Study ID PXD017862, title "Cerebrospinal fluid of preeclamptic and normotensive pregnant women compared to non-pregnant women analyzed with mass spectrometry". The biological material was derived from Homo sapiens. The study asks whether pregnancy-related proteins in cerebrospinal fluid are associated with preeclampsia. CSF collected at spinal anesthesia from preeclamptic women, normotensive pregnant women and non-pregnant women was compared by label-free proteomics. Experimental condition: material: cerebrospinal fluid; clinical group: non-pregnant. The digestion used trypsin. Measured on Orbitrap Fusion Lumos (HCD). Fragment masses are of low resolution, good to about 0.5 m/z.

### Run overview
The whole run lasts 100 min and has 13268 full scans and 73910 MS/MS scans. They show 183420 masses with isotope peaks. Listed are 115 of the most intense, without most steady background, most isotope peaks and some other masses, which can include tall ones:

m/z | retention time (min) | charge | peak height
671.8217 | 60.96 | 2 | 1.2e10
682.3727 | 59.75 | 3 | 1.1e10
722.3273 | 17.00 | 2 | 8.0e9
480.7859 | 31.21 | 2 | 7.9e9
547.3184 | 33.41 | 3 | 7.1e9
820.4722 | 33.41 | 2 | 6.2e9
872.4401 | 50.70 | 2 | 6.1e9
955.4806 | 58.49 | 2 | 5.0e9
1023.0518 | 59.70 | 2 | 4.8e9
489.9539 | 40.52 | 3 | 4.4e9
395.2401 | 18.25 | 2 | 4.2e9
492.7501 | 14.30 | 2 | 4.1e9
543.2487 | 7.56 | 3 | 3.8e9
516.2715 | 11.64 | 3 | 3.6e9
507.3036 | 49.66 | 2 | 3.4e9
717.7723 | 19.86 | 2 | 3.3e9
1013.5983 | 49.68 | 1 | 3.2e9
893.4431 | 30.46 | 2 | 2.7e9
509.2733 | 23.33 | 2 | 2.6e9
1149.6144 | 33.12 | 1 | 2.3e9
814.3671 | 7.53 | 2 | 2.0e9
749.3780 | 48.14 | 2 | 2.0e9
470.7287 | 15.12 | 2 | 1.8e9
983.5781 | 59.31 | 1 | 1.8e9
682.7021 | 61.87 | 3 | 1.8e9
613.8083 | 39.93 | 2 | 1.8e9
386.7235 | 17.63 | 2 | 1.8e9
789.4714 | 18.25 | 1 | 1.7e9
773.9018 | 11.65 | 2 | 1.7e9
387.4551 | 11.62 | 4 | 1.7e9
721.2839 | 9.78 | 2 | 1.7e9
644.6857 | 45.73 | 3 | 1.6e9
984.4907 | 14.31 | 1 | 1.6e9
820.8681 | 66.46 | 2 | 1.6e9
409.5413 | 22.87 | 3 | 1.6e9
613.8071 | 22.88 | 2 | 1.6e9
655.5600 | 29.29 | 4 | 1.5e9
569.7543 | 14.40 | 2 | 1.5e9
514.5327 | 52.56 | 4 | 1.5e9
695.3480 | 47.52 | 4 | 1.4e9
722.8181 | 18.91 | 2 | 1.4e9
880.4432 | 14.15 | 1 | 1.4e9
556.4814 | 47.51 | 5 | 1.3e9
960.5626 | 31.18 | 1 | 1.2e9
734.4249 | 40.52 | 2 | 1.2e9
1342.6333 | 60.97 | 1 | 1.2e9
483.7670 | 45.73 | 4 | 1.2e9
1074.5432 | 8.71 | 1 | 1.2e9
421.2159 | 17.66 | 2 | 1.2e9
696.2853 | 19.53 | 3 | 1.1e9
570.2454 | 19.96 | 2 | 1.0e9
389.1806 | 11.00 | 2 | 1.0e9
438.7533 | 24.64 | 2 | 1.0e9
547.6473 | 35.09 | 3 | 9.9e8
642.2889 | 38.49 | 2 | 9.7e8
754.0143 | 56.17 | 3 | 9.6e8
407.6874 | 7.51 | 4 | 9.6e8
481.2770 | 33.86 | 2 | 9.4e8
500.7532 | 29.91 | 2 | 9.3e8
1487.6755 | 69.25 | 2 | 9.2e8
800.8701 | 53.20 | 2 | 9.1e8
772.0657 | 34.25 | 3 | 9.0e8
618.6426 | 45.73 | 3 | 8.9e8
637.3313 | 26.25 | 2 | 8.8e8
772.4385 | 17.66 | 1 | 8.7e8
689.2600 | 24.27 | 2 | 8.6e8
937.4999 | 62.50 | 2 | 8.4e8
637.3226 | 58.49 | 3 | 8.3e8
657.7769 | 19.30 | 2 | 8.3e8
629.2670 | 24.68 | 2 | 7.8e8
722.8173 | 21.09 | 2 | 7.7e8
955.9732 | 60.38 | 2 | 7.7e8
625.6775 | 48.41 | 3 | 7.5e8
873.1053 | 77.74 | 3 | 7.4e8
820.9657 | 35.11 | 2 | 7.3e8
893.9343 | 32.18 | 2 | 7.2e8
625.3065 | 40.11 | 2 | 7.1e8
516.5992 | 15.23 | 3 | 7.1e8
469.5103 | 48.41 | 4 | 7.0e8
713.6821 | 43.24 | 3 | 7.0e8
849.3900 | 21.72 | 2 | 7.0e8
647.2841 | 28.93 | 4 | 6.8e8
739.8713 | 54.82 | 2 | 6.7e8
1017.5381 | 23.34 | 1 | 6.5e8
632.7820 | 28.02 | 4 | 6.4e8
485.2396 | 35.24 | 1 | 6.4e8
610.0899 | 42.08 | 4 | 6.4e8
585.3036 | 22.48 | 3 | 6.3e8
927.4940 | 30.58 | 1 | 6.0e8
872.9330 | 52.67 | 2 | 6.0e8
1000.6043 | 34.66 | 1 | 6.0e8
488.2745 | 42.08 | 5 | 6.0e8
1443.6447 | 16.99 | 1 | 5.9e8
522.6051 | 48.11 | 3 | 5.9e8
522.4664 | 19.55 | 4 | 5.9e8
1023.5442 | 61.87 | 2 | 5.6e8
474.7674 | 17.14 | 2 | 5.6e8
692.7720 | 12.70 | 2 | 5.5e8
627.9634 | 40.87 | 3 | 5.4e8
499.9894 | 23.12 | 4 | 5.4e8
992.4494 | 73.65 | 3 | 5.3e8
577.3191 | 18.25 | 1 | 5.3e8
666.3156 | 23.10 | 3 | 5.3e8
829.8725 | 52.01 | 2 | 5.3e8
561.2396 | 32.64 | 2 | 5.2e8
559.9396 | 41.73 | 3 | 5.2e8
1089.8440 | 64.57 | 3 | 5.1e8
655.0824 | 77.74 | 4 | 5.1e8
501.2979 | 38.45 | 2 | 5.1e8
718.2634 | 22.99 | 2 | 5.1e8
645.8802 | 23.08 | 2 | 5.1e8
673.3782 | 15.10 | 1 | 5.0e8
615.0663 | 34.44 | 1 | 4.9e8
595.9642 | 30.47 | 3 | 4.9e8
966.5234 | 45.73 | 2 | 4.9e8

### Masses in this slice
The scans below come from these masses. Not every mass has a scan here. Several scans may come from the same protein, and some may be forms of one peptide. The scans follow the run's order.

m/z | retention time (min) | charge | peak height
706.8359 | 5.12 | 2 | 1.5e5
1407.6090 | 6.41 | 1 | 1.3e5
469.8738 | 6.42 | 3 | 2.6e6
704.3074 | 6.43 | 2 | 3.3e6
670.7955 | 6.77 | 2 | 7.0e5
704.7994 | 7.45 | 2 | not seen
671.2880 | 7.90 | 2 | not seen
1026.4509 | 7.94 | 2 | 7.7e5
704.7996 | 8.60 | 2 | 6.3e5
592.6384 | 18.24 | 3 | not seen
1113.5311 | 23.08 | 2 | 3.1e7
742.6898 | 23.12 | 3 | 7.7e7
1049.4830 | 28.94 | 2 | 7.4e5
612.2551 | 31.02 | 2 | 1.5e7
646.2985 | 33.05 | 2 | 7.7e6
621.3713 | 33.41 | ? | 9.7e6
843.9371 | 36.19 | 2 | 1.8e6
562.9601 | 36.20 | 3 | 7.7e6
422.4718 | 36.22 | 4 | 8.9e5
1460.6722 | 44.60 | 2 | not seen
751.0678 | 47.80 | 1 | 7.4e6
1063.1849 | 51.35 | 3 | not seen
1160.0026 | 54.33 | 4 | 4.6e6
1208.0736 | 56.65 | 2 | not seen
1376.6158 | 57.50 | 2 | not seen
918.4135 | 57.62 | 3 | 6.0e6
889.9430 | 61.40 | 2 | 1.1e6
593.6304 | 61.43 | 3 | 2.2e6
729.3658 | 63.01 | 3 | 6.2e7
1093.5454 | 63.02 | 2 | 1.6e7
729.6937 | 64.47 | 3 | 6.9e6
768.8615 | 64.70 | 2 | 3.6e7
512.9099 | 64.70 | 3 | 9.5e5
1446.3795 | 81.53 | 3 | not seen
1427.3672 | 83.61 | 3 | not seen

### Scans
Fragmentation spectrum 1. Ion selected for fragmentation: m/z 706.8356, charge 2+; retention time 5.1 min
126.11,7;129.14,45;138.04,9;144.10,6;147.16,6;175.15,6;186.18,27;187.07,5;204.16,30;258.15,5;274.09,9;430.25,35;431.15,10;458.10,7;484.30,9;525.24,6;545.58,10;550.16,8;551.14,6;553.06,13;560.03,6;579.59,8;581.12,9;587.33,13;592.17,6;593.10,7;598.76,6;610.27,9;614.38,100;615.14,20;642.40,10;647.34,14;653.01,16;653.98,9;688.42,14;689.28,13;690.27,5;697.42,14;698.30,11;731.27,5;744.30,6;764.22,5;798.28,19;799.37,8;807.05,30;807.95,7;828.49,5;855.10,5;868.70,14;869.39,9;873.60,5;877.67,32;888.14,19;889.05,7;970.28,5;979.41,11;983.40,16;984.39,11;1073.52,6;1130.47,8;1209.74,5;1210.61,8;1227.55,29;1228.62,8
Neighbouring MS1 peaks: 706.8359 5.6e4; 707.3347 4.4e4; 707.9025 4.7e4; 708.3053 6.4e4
Peak assignments: {"147.16": "y1", "204.16": "y2", "430.25": "y4", "744.30": "y7", "1073.52": "y10", "1130.47": "y11", "1227.55": "y12", "614.38": "y12++", "186.18": "b2", "983.40": "b10", "129.14": "y1-H2O", "1210.61": "y12-NH3", "431.15": "y4 iso1", "984.39": "b10 iso1", "1228.62": "y12 iso1"}
Matches:
- GKPGAEEAQDPEGK, 0.99

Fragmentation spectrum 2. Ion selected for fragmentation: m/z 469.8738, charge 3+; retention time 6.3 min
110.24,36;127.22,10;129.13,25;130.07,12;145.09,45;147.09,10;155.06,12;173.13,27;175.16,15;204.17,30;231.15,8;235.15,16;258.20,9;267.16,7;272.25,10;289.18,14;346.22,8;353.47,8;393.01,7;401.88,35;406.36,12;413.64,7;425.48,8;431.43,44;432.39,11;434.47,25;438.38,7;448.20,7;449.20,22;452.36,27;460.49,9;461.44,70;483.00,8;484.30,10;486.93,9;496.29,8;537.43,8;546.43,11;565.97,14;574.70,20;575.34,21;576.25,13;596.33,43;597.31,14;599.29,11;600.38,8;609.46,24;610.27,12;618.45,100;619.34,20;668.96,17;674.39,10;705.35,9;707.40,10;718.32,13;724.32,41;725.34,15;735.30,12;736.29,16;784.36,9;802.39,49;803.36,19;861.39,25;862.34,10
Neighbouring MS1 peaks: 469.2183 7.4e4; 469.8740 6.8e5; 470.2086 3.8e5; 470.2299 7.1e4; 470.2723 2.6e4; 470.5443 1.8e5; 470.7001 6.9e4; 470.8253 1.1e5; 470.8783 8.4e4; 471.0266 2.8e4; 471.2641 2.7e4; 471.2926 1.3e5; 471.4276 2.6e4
Peak assignments: {"175.16": "y1", "289.18": "y3", "449.20": "y4", "596.33": "y5", "724.32": "y6", "861.39": "y7", "431.43": "y7++", "546.43": "y9++", "574.70": "y10++", "618.45": "y11++", "668.96": "y12++", "173.13": "b2", "537.43": "y9-H2O++", "155.06": "b2-H2O", "145.09": "a2", "110.24": "imm(H)", "597.31": "y5 iso1", "725.34": "y6 iso1", "862.34": "y7 iso1"}
Matches:
- ATSGTEHQFC[Carbamidomethyl]GGR, 0.99

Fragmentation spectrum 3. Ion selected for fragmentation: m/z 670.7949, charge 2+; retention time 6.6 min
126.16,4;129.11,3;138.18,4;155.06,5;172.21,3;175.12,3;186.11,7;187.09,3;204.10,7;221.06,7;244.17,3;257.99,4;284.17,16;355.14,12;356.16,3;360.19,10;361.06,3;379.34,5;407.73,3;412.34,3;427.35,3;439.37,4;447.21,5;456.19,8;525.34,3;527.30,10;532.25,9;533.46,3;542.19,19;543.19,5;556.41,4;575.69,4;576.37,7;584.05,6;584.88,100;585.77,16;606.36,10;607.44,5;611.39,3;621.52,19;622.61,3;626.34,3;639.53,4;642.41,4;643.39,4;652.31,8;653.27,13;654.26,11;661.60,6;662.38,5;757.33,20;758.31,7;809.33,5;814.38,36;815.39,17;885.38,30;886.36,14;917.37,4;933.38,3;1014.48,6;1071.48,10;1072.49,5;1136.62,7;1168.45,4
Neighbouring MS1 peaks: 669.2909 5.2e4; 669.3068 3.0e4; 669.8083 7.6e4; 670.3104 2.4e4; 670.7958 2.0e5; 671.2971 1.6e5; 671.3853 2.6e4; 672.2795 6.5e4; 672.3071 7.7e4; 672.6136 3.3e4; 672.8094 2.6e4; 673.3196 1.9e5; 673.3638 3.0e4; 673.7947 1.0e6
Peak assignments: {"175.12": "y1", "360.19": "y3", "532.25": "y5", "757.33": "y7", "379.34": "y7++", "814.38": "y8", "407.73": "y8++", "885.38": "y9", "1014.48": "y10", "1071.48": "y11", "1168.45": "y12", "584.88": "y12++", "456.19": "b5", "527.30": "b6", "809.33": "b9", "155.06": "b2-H2O", "653.27": "a8", "361.06": "y3 iso1", "758.31": "y7 iso1", "815.39": "y8 iso1", "886.36": "y9 iso1", "1072.49": "y11 iso1"}
Matches:
- GDPGEAGPQGDQGR, 0.99

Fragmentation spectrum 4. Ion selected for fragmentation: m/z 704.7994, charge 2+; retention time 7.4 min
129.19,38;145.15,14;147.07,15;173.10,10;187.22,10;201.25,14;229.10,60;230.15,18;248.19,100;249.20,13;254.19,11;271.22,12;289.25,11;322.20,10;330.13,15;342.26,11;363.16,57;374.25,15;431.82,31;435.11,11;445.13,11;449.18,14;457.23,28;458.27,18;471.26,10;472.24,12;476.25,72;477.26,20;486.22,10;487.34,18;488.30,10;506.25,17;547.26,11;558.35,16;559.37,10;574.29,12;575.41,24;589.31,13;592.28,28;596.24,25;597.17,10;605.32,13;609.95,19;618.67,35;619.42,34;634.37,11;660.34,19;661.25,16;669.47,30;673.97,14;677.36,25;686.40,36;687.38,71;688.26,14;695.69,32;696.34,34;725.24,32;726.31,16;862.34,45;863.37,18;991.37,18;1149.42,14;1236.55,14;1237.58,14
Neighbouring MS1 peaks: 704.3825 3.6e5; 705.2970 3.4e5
Against scan 2, the neutral mass is about 0.98 Da heavier. The peaks in common include scan 2's b2, y3, y4, y5, y7++ and y11++.
Peak assignments: {"289.25": "y3", "449.18": "y4", "596.24": "y5", "725.24": "y6", "363.16": "y6++", "862.34": "y7", "431.82": "y7++", "991.37": "y8", "1149.42": "y10", "575.41": "y10++", "1236.55": "y11", "618.67": "y11++", "669.47": "y12++", "173.10": "b2", "547.26": "b6", "271.22": "y3-H2O", "145.15": "a2", "695.69": "parent-H2O++", "597.17": "y5 iso1", "726.31": "y6 iso1", "863.37": "y7 iso1"}
Matches:
- ATSGTEHQ[Deamidated]FC[Carbamidomethyl]GGR, 0.98

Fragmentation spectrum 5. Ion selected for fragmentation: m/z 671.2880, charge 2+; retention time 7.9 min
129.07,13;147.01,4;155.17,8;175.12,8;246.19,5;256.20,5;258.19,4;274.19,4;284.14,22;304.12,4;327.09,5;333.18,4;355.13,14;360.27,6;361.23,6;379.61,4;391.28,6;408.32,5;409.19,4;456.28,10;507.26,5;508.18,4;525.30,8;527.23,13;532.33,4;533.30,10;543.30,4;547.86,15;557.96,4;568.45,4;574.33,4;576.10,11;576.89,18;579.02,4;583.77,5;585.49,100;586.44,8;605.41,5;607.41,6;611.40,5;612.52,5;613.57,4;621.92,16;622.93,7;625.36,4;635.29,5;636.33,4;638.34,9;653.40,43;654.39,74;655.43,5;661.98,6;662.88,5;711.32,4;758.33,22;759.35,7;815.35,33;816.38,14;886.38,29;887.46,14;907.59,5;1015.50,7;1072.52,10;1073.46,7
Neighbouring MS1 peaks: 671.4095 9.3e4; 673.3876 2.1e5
Against scan 3, this peptide measures about 0.99 Da heavier. Shared peaks include scan 3's b5, b6 and y1.
Peak assignments: {"175.12": "y1", "361.23": "y3", "533.30": "y5", "758.33": "y7", "815.35": "y8", "408.32": "y8++", "886.38": "y9", "1015.50": "y10", "1072.52": "y11", "585.49": "y12++", "327.09": "b4", "456.28": "b5", "527.23": "b6", "155.17": "b2-H2O", "759.35": "y7 iso1", "816.38": "y8 iso1", "887.46": "y9 iso1", "1073.46": "y11 iso1"}
Matches:
- GDPGEAGPQGDQ[Deamidated]GR, 0.50
- GDPGEAGPQ[Deamidated]GDQGR, 0.45

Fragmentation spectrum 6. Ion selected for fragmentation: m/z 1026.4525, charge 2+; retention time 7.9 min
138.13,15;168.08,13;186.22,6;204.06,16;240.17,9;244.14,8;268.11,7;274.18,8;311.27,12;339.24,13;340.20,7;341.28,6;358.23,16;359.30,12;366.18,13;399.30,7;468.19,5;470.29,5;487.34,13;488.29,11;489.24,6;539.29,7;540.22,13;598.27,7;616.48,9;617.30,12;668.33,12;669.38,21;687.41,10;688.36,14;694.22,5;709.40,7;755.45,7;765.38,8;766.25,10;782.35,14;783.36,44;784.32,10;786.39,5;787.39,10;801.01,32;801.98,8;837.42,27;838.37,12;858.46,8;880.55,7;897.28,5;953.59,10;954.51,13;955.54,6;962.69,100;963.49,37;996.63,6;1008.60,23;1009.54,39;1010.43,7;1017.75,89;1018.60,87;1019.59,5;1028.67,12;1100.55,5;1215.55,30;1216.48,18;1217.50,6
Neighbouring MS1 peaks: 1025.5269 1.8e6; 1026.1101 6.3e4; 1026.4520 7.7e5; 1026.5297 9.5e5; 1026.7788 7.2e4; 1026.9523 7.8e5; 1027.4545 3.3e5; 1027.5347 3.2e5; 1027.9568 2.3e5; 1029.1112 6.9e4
Peak assignments: {"837.42": "y7", "399.30": "b3", "1100.55": "b9", "1215.55": "b10", "801.01": "b13++", "954.51": "b8-NH3", "953.59": "b16++ or b8-H2O", "1017.75": "parent-H2O++", "838.37": "y7 iso1", "955.54": "b8-NH3 iso1", "1216.48": "b10 iso1"}
Matches:
- RLEGQEEEEDNRDSSMK, 0.85

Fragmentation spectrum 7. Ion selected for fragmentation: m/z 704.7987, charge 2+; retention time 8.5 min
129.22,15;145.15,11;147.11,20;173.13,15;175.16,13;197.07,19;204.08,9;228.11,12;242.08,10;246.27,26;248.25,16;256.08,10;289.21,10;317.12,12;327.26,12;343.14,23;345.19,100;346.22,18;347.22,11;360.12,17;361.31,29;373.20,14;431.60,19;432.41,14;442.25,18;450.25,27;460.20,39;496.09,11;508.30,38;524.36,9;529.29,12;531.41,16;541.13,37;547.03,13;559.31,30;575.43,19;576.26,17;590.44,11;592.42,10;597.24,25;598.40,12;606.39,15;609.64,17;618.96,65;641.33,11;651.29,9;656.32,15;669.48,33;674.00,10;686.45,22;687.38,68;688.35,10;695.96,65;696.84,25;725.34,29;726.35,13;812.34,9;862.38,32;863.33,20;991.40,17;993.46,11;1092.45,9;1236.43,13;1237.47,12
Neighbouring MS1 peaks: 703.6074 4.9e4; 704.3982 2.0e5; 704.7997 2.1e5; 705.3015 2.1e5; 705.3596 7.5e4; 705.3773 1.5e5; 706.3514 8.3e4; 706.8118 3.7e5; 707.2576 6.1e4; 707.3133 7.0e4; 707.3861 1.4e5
Peak assignments: nothing assigned
Matches: no peptide assigned

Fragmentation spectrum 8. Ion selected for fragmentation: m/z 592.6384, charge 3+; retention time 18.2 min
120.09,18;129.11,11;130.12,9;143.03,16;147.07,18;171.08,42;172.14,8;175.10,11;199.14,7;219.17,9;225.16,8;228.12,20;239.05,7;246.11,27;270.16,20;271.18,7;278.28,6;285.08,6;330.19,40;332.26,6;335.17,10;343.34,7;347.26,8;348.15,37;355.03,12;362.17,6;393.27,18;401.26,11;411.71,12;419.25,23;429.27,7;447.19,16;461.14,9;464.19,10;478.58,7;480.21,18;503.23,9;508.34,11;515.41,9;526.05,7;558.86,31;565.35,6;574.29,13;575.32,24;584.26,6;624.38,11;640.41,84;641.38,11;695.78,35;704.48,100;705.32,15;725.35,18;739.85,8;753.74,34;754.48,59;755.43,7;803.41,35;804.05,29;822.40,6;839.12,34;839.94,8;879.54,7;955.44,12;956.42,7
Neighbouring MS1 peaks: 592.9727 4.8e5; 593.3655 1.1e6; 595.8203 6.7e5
Peak assignments: {"175.10": "y1", "401.26": "y3", "343.34": "y5++", "515.41": "y9++", "558.86": "y10++", "640.41": "y11++", "704.48": "y12++", "753.74": "y13++", "503.23": "y13+++", "803.41": "y14++", "839.12": "y15++", "171.08": "b2", "270.16": "b3", "955.44": "y8-NH3", "480.21": "b5-NH3", "143.03": "a2", "956.42": "y8-NH3 iso1"}
Matches:
- VAVVQYSGTGQ[Deamidated]QRPER, 0.60
- VAVVQYSGTGQQ[Deamidated]RPER, 0.35

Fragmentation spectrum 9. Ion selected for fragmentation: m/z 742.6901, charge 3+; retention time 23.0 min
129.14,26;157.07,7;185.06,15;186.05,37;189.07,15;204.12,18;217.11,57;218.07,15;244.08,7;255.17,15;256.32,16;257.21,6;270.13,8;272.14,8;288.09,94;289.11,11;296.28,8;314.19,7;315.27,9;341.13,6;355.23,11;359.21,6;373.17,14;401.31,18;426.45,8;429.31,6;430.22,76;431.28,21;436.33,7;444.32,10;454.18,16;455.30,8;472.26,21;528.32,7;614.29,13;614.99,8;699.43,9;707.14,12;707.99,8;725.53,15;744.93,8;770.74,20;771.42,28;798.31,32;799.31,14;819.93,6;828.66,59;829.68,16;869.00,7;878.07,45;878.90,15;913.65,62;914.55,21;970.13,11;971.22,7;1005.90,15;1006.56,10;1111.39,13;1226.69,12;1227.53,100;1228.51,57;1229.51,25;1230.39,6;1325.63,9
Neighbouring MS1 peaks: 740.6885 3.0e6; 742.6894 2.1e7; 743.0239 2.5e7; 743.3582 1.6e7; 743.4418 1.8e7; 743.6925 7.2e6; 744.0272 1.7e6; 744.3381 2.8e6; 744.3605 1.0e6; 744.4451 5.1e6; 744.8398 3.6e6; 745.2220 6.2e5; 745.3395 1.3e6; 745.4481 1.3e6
Against scan 1, this peptide measures about 813.39 Da heavier. Shared peaks include scan 1's y2, y4, y12 and y12++.
Peak assignments: {"204.12": "y2", "430.22": "y4", "1227.53": "y12", "614.29": "y12++", "707.14": "y14++", "770.74": "y16++", "828.66": "y17++", "878.07": "y18++", "913.65": "y19++", "970.13": "y20++", "1005.90": "y21++", "217.11": "b2", "288.09": "b3", "401.31": "b4", "472.26": "b5", "436.33": "b10++", "129.14": "y1-H2O", "186.05": "y2-H2O", "869.00": "y18-H2O++", "270.13": "b3-H2O", "454.18": "b5-H2O", "189.07": "a2", "373.17": "a4 or y7++", "431.28": "y4 iso1", "1228.51": "y12 iso1"}
Matches:
- SEALAVDGAGKPGAEEAQDPEGK, 0.99

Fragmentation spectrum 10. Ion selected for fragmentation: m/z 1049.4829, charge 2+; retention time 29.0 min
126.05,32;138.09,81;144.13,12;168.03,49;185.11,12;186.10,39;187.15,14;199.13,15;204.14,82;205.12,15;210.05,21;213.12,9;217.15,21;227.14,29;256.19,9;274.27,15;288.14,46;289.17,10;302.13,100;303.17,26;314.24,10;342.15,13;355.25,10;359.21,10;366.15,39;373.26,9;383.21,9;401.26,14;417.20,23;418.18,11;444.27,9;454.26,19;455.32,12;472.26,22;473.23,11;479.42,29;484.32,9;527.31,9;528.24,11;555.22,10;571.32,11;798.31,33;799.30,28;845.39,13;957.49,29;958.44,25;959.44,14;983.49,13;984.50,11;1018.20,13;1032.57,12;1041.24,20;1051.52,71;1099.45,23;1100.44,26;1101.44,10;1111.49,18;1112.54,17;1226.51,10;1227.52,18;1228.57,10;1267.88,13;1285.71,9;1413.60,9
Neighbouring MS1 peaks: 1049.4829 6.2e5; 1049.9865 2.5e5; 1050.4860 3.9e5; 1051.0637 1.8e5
Compared with scan 9, this peptide measures about 128.10 Da lighter. Recurring here: that scan's b2, b3, b4 and b5. Shifted by that mass: scan 9's y4 to 302.13 (y3 here), y12 to 1099.45 (y11 here).
Peak assignments: {"205.12": "y2", "302.13": "y3", "417.20": "y4", "1099.45": "y11", "1227.52": "y12", "217.15": "b2", "288.14": "b3", "401.26": "b4", "472.26": "b5", "571.32": "b6", "527.31": "y5-H2O", "528.24": "y5-NH3", "199.13": "b2-H2O", "383.21": "b4-H2O", "454.26": "b5-H2O", "373.26": "a4", "444.27": "a5", "1228.57": "y12 iso1"}
Matches:
- SEALAVDGAGKPGAEEAQDPEG, 0.90

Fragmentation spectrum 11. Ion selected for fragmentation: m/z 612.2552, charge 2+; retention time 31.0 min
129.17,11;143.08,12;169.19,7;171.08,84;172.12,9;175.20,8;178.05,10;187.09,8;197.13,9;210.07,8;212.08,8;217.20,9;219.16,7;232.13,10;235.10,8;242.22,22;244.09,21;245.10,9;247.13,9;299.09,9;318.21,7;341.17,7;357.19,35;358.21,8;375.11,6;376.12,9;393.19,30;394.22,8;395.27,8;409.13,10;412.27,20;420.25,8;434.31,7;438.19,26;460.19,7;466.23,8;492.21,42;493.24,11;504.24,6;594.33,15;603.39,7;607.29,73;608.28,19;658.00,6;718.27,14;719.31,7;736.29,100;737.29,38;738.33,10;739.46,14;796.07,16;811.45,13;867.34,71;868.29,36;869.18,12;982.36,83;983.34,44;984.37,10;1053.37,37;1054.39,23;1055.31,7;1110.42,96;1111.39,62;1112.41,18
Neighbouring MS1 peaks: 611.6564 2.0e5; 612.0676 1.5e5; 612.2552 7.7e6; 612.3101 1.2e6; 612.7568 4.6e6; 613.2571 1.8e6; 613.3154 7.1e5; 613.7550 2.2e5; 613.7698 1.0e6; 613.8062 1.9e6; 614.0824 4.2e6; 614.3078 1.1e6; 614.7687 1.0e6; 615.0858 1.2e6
Peak assignments: nothing assigned
Matches: unidentified

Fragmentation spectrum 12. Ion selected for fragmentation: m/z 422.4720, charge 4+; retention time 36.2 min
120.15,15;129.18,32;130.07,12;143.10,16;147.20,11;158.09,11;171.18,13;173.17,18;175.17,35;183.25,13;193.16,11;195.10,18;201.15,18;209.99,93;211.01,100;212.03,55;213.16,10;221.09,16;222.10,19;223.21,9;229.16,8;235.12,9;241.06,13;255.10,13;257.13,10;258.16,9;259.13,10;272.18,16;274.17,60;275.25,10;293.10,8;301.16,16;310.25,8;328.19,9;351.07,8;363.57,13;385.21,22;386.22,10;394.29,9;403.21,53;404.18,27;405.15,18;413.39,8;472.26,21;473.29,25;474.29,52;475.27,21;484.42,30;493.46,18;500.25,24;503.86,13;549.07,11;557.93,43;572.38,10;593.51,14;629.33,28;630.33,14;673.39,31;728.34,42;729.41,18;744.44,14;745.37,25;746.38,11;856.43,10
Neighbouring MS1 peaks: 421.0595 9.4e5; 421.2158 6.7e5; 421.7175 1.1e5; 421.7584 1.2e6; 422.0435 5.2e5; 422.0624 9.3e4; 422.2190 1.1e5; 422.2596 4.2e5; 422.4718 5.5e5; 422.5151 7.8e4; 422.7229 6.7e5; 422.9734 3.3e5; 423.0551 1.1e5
Peak assignments: {"175.17": "y1", "274.17": "y2", "403.21": "y3", "474.29": "y4", "272.18": "b2", "385.21": "b3", "500.25": "b4", "629.33": "b5", "728.34": "b6", "856.43": "b7", "493.46": "b8++", "557.93": "b9++", "158.09": "y1-NH3", "257.13": "y2-NH3", "255.10": "b2-NH3", "484.42": "b8-H2O++", "475.27": "y4 iso1", "630.33": "b5 iso1", "729.41": "b6 iso1"}
Matches:
- DRLDEVKEQ[Deamidated]VAEVR, 0.85

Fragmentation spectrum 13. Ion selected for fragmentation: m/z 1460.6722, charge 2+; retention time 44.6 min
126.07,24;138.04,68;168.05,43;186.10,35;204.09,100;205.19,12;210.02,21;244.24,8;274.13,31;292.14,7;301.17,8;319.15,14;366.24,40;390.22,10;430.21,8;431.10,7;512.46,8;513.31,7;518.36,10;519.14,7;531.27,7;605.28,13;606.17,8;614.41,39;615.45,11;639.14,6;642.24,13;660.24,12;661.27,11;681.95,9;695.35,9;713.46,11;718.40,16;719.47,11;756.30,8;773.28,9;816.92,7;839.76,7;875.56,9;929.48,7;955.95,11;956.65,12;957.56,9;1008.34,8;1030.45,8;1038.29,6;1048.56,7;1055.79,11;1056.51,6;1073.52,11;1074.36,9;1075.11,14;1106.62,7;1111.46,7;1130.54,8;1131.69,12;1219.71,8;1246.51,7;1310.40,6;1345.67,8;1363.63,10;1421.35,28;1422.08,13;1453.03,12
Peak assignments: {"204.09": "y2", "319.15": "y3", "390.22": "y4", "518.36": "y6", "605.28": "y7", "718.40": "y8", "1048.56": "y11", "875.56": "y18++", "1130.54": "y23++", "1310.40": "y26++", "430.21": "b3", "531.27": "b4", "660.24": "b5", "773.28": "b6", "1073.52": "b9", "186.10": "y2-H2O", "1030.45": "y11-H2O", "642.24": "b5-H2O", "756.30": "b6-NH3", "1056.51": "b9-NH3", "1074.36": "b9 iso1"}
Matches:
- NWETEITAQPDGGKTENC[Carbamidomethyl]AVLSGAAN[Deamidated]GK as its M+1 isotope, 0.55
- NWETEITAQPDGGKTEN[Deamidated]C[Carbamidomethyl]AVLSGAAN[Deamidated]GK, 0.25

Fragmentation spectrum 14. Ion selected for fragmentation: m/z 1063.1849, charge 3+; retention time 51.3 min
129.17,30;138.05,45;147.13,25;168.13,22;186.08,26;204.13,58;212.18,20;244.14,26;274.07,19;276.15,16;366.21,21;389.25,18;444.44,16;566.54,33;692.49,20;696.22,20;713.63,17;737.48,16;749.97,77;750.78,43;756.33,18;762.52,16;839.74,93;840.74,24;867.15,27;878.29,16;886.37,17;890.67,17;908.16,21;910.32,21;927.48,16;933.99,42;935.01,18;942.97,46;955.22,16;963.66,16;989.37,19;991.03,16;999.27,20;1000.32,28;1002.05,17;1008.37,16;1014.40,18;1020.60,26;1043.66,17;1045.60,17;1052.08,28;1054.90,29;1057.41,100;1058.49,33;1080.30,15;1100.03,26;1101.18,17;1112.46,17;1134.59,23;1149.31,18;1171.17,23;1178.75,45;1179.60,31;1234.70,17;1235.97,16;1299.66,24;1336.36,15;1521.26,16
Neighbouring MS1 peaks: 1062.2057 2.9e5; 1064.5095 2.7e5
Peak assignments: {"147.13": "y1", "276.15": "y2", "389.25": "y3", "989.37": "y9", "1336.36": "y24++", "366.21": "b7++", "692.49": "b12++", "749.97": "b13++", "878.29": "b15++", "999.27": "b17++", "762.52": "b20+++", "1178.75": "b21++", "1299.66": "b23++", "890.67": "b24+++", "129.17": "y1-H2O", "1014.40": "b27+++ or y27-H2O+++"}
Matches:
- KEEEGSANRRPEDQELESLSAIEAELEK as its M+1 isotope, 0.85

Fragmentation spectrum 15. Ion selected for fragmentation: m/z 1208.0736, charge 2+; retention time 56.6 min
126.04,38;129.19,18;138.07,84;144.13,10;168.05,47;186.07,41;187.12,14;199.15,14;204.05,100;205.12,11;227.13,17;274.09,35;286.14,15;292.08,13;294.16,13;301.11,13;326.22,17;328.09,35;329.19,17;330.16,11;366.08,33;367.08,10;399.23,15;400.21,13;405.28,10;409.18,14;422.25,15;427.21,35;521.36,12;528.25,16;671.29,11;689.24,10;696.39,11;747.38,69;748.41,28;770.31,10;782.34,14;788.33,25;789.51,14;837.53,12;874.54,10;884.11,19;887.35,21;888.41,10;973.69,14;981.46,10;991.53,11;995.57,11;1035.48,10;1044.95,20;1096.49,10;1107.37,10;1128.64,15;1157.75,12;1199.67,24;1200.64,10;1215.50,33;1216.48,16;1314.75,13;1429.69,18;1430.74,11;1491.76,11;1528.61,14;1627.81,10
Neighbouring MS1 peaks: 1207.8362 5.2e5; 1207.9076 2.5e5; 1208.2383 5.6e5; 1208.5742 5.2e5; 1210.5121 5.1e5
Peak assignments: nothing assigned
Matches: not identified

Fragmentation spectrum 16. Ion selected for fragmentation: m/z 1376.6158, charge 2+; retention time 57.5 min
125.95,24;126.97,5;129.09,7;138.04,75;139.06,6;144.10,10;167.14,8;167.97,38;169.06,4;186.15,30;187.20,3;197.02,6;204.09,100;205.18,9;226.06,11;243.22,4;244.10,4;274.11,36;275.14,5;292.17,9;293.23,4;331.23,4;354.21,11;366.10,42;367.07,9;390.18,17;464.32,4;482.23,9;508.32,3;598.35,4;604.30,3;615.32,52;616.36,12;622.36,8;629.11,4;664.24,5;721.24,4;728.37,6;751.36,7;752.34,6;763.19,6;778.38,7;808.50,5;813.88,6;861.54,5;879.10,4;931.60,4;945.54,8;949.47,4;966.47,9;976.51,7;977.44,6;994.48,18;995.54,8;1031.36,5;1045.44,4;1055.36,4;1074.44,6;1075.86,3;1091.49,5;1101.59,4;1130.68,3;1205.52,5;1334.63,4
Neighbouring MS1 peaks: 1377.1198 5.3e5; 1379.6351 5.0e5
Peak assignments: {"390.18": "y3", "615.32": "y5", "728.37": "y6", "945.54": "y8", "1205.52": "y10", "1334.63": "y11", "331.23": "b3", "622.36": "b5", "751.36": "b6", "808.50": "b7", "994.48": "b8", "1091.49": "b9", "598.35": "y5-NH3", "604.30": "b5-H2O", "976.51": "b8-H2O", "966.47": "a8", "616.36": "y5 iso1", "995.54": "b8 iso1"}
Matches:
- DTNKYEGWPEVVEMEGC[Carbamidomethyl]IPQKQD, 0.99

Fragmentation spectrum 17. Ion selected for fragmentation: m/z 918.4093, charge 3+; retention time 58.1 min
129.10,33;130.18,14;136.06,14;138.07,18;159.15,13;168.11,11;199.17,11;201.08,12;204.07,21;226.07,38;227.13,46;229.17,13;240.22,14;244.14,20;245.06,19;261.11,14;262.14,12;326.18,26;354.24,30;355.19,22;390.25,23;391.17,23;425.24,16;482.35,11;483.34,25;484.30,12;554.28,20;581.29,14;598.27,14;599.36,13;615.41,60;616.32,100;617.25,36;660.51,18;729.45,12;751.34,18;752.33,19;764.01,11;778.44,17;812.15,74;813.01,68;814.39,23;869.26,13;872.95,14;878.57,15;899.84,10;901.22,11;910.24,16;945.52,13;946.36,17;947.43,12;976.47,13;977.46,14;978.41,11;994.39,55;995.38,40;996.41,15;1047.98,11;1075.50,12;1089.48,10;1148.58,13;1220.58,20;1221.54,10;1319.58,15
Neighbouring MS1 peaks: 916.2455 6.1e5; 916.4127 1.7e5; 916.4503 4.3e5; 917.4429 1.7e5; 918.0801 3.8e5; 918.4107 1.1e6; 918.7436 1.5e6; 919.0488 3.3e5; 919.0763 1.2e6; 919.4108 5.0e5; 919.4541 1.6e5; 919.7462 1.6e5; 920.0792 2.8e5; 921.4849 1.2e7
Compared with scan 16, the neutral mass is about 0.99 Da heavier. Recurring here: that scan's b6, b8 and y3.
Peak assignments: {"390.25": "y3", "616.32": "y5", "729.45": "y6", "946.36": "y8", "1075.50": "y9", "751.34": "b6", "994.39": "b8", "1220.58": "b10", "660.51": "b11++", "244.14": "y2-H2O", "598.27": "y5-H2O", "199.17": "b2-H2O", "976.47": "b8-H2O", "977.46": "b8-NH3", "1319.58": "b11 or y22++", "136.06": "imm(Y)", "159.15": "imm(W)", "617.25": "y5 iso1", "947.43": "y8 iso1", "995.38": "b8 iso1", "1221.54": "b10 iso1"}
Matches:
- DTNKYEGWPEVVEMEGC[Carbamidomethyl]IPQ[Deamidated]KQD, 0.65

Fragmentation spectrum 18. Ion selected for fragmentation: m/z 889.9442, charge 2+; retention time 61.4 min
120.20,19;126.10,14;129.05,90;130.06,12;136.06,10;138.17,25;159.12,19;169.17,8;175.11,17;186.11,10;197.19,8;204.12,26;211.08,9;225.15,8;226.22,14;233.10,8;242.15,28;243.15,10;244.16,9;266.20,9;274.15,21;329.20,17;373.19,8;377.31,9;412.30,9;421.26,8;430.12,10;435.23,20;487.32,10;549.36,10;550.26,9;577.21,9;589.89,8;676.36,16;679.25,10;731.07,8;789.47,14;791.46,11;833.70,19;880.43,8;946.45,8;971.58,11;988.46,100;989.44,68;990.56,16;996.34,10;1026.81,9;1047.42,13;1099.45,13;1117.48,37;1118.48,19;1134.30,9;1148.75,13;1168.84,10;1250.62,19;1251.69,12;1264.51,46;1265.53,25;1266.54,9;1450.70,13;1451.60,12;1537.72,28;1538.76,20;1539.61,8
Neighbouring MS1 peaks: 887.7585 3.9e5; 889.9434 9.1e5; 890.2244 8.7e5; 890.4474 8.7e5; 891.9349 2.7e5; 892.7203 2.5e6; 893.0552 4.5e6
Peak assignments: {"175.11": "y1", "435.23": "y3", "550.26": "y4", "679.25": "y5", "988.46": "y8", "1117.48": "y9", "1264.51": "y10", "1450.70": "y11", "1537.72": "y12", "242.15": "b2", "329.20": "b3", "791.46": "b6", "1099.45": "y9-H2O", "225.15": "b2-NH3", "487.32": "a4", "120.20": "imm(F)", "159.12": "imm(W)", "989.44": "y8 iso1", "1118.48": "y9 iso1", "1265.53": "y10 iso1", "1451.60": "y11 iso1", "1538.76": "y12 iso1"}
Matches:
- LKSWFEPLVEDMQ[Deamidated]R, 0.98

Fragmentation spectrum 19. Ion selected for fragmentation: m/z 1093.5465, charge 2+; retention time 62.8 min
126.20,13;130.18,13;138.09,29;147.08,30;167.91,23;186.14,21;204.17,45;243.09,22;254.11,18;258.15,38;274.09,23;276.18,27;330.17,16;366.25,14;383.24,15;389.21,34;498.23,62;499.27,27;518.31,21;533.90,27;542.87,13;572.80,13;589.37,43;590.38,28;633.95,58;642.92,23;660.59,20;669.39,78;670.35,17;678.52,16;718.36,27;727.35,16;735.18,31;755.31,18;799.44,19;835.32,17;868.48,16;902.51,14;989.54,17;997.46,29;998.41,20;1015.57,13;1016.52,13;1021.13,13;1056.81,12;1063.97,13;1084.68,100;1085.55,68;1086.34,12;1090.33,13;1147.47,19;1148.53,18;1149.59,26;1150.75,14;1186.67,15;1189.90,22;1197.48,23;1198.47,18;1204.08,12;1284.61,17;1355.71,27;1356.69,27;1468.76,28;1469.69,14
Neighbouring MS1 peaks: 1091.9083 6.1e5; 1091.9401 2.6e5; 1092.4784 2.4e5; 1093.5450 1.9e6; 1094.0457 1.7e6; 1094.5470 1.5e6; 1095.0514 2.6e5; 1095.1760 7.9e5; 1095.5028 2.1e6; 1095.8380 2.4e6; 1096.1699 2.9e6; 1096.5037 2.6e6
Peak assignments: {"147.08": "y1", "276.18": "y2", "389.21": "y3", "518.31": "y4", "589.37": "y5", "718.36": "y6", "902.51": "y8", "989.54": "y9", "1015.57": "y18++", "254.11": "b2", "383.24": "b3", "498.23": "b4", "755.31": "b6", "868.48": "b7", "997.46": "b8", "1197.48": "b10", "1284.61": "b11", "642.92": "b11++", "1355.71": "b12", "678.52": "b12++", "1468.76": "b13", "735.18": "b13++", "799.44": "b14++", "258.15": "y2-H2O", "366.25": "b3-NH3", "727.35": "a6", "542.87": "b9++ or y10-H2O++", "1084.68": "parent-H2O++", "499.27": "b4 iso1", "998.41": "b8 iso1", "1198.47": "b10 iso1", "1356.69": "b12 iso1", "1469.69": "b13 iso1"}
Matches:
- RPEDQELESLSAIEAELEK, 0.99

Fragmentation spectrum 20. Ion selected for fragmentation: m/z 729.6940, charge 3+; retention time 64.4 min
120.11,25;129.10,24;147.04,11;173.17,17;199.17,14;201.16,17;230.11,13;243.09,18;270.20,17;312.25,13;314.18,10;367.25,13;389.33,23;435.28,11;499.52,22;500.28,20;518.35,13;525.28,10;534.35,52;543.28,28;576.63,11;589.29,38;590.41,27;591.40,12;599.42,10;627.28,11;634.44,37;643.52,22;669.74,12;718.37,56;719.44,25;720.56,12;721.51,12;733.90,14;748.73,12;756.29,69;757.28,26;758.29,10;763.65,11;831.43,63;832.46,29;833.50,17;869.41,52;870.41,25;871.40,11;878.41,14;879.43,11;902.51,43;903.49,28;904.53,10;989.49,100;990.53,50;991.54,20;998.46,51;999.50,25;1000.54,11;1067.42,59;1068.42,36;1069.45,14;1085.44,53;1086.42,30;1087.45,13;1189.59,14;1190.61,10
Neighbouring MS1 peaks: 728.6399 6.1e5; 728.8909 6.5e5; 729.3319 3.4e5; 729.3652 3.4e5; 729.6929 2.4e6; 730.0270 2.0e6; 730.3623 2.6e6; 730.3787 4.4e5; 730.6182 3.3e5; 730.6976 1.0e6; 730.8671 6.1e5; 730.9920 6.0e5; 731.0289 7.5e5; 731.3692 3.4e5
Compared with scan 19, the neutral mass is about 0.98 Da heavier. Shared peaks include that scan's y1, y3, y4, y5, y6, y8 and y9.
Peak assignments: {"147.04": "y1", "389.33": "y3", "518.35": "y4", "589.29": "y5", "718.37": "y6", "831.43": "y7", "902.51": "y8", "989.49": "y9", "1189.59": "y11", "627.28": "b5", "314.18": "b5++", "756.29": "b6", "869.41": "b7", "435.28": "b7++", "998.46": "b8", "1085.44": "b9", "643.52": "b11++", "1067.42": "b9-H2O", "534.35": "b9-H2O++", "634.44": "b11-H2O++", "129.10": "a1 or y1-H2O", "719.44": "y6 iso1", "757.28": "b6 iso1", "832.46": "y7 iso1", "870.41": "b7 iso1", "903.49": "y8 iso1", "990.53": "y9 iso1", "999.50": "b8 iso1", "1068.42": "b9-H2O iso1", "1086.42": "b9 iso1", "1190.61": "y11 iso1"}
Matches:
- RPEDQ[Deamidated]ELESLSAIEAELEK, 0.90

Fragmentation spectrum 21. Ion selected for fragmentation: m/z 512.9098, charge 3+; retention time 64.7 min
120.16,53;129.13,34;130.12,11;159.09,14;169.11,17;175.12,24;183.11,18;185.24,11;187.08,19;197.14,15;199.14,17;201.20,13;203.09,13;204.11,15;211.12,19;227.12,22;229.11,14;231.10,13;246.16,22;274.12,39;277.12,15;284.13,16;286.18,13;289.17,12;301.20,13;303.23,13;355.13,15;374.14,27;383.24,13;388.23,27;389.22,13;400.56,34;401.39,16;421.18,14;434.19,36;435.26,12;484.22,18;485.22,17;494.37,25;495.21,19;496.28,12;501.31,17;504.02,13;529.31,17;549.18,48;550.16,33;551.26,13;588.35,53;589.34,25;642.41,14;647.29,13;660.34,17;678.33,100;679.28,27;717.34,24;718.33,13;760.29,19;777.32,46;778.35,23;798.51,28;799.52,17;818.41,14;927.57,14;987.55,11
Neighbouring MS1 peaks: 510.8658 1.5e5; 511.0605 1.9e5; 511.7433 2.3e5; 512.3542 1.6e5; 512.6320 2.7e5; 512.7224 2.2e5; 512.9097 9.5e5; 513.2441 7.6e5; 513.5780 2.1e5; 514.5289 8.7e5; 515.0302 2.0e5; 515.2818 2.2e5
Peak assignments: {"175.12": "y1", "303.23": "y2", "434.19": "y3", "549.18": "y4", "678.33": "y5", "777.32": "y6", "987.55": "y8", "494.37": "y8++", "274.12": "b2", "421.18": "b3", "647.29": "b5", "760.29": "b6", "246.16": "a2", "120.16": "imm(F)", "159.09": "imm(W)", "435.26": "y3 iso1", "679.28": "y5 iso1", "778.35": "y6 iso1"}
Matches:
- SWFEPLVEDMQR, 0.99

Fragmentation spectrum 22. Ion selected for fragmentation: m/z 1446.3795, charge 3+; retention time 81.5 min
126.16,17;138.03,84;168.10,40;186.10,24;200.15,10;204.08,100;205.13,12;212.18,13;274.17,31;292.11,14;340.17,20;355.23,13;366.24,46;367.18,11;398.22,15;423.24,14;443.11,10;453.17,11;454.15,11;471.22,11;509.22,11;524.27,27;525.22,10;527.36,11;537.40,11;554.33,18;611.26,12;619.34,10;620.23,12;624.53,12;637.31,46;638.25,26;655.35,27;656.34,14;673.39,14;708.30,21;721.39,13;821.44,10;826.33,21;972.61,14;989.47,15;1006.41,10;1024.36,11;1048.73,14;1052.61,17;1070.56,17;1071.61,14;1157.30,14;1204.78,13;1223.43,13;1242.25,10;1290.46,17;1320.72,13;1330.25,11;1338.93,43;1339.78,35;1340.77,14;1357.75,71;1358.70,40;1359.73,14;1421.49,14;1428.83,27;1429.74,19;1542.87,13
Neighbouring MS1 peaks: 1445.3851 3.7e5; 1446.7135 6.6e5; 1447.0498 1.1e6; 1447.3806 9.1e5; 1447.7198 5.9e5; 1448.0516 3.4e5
Peak assignments: {"423.24": "y3", "212.18": "y3++", "524.27": "y4", "637.31": "y5", "708.30": "y6", "821.44": "y7", "1357.75": "y12", "1428.83": "y13", "1290.46": "y23++", "1338.93": "y24++", "200.15": "b2", "471.22": "b5", "673.39": "b7", "1070.56": "b10", "619.34": "y5-H2O", "340.17": "b4-H2O", "453.17": "b5-H2O", "454.15": "b5-NH3", "554.33": "b6-H2O", "655.35": "b7-H2O", "1052.61": "b10-H2O", "525.22": "y4 iso1", "1071.61": "b10 iso1", "1358.70": "y12 iso1", "1429.74": "y13 iso1"}
Matches:
- AQGTLTTPNWPESDYPPGISC[Carbamidomethyl]SWHIIAPPDQVIALTFEK, 0.90

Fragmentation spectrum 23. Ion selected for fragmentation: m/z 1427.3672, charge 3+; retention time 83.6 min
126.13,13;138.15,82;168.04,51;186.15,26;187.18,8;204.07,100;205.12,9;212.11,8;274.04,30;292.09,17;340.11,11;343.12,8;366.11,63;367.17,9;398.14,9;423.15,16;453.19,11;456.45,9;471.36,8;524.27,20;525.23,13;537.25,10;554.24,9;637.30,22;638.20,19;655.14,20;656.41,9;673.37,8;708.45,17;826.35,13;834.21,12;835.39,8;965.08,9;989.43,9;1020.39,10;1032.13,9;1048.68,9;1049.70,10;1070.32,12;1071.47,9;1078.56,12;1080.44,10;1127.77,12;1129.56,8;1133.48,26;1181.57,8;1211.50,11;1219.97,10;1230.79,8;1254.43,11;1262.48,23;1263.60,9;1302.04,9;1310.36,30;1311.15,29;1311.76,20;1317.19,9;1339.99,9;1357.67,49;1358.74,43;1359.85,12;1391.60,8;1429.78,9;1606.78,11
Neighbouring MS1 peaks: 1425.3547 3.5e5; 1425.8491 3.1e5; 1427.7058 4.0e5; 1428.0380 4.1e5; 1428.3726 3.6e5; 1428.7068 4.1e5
Compared with scan 22, the neutral mass is about 57.04 Da lighter. Shared peaks include scan 22's b7, y3, y3++, y4, y5, y6 and y12. Shifted by that mass, divided by the ion's charge: scan 22's y24++ to 1310.36.
Peak assignments: {"423.15": "y3", "212.11": "y3++", "524.27": "y4", "637.30": "y5", "708.45": "y6", "1357.67": "y12", "1310.36": "y24++", "1391.60": "y25++", "673.37": "b7", "340.11": "b4-H2O", "453.19": "b5-H2O", "554.24": "b6-H2O", "1358.74": "y12 iso1"}
Matches:
- AQGTLTTPNWPESDYPPGISCSWHIIAPPDQVIALTFEK, 0.90

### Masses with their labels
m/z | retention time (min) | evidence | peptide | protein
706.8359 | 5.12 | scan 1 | GKPGAEEAQDPEGK | CHGA
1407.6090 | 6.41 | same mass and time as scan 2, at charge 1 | ATSGTEHQFC[Carbamidomethyl]GGR | PCOLCE
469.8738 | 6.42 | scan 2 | ATSGTEHQFC[Carbamidomethyl]GGR | PCOLCE
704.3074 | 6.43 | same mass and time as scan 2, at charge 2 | ATSGTEHQFC[Carbamidomethyl]GGR | PCOLCE
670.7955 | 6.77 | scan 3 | GDPGEAGPQGDQGR | COL6A1
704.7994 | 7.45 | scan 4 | ATSGTEHQ[Deamidated]FC[Carbamidomethyl]GGR | PCOLCE
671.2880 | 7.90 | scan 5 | GDPGEAGPQGDQ[Deamidated]GR (site uncertain) | COL6A1
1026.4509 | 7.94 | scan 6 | RLEGQEEEEDNRDSSMK | CHGA
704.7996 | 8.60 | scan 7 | unknown | -
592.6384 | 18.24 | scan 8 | VAVVQYSGTGQ[Deamidated]QRPER (site uncertain) | COL6A1
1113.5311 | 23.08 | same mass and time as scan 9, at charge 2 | SEALAVDGAGKPGAEEAQDPEGK | CHGA
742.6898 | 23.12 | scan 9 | SEALAVDGAGKPGAEEAQDPEGK | CHGA
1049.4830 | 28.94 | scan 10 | SEALAVDGAGKPGAEEAQDPEG | CHGA
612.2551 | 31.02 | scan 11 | unknown | -
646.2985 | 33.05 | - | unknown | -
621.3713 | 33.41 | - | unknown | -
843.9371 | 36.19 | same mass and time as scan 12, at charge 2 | DRLDEVKEQ[Deamidated]VAEVR | APOE
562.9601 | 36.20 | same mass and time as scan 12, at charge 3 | DRLDEVKEQ[Deamidated]VAEVR | APOE
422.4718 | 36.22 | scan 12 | DRLDEVKEQ[Deamidated]VAEVR | APOE
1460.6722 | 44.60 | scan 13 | NWETEITAQPDGGKTENC[Carbamidomethyl]AVLSGAAN[Deamidated]GK as its M+1 isotope (uncertain) | CLEC3B, if the peptide is right
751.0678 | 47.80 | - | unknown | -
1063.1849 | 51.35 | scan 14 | KEEEGSANRRPEDQELESLSAIEAELEK as its M+1 isotope | CHGA
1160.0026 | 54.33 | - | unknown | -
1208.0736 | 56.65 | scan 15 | unknown | -
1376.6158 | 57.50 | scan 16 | DTNKYEGWPEVVEMEGC[Carbamidomethyl]IPQKQD | FAM3C
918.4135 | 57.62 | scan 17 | DTNKYEGWPEVVEMEGC[Carbamidomethyl]IPQ[Deamidated]KQD (uncertain) | FAM3C, if the peptide is right
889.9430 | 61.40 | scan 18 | LKSWFEPLVEDMQ[Deamidated]R | APOE
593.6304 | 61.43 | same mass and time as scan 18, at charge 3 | LKSWFEPLVEDMQ[Deamidated]R | APOE
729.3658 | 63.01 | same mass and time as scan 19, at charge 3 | RPEDQELESLSAIEAELEK | CHGA
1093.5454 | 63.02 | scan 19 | RPEDQELESLSAIEAELEK | CHGA
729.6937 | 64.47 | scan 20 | RPEDQ[Deamidated]ELESLSAIEAELEK | CHGA
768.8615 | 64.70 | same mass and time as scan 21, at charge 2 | SWFEPLVEDMQR | APOE
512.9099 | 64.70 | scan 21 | SWFEPLVEDMQR | APOE
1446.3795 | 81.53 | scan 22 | AQGTLTTPNWPESDYPPGISC[Carbamidomethyl]SWHIIAPPDQVIALTFEK | PCOLCE
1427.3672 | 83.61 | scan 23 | AQGTLTTPNWPESDYPPGISCSWHIIAPPDQVIALTFEK | PCOLCE

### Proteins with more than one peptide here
- Scans 1, 6, 9, 10, 14, 19 and 20: 6 peptides of Chromogranin-A (CHGA, P10645). These scans cover residues 272-294, 357-373 and 419-446 of its 457 residues.
- Scans 2, 4, 22 and 23: 2 peptides of Procollagen C-endopeptidase enhancer 1 (PCOLCE, Q15113). These scans cover residues 150-162 and 166-204 of its 449 residues.
- Scans 3, 5 and 8: 2 peptides of Collagen alpha-1(VI) chain (COL6A1, P12109). These scans cover residues 443-456 and 873-888 of its 1028 residues.
- Scans 12, 18 and 21: 3 peptides of Apolipoprotein E (APOE, P02649). These scans cover residues 245-258 and 279-292 of its 317 residues.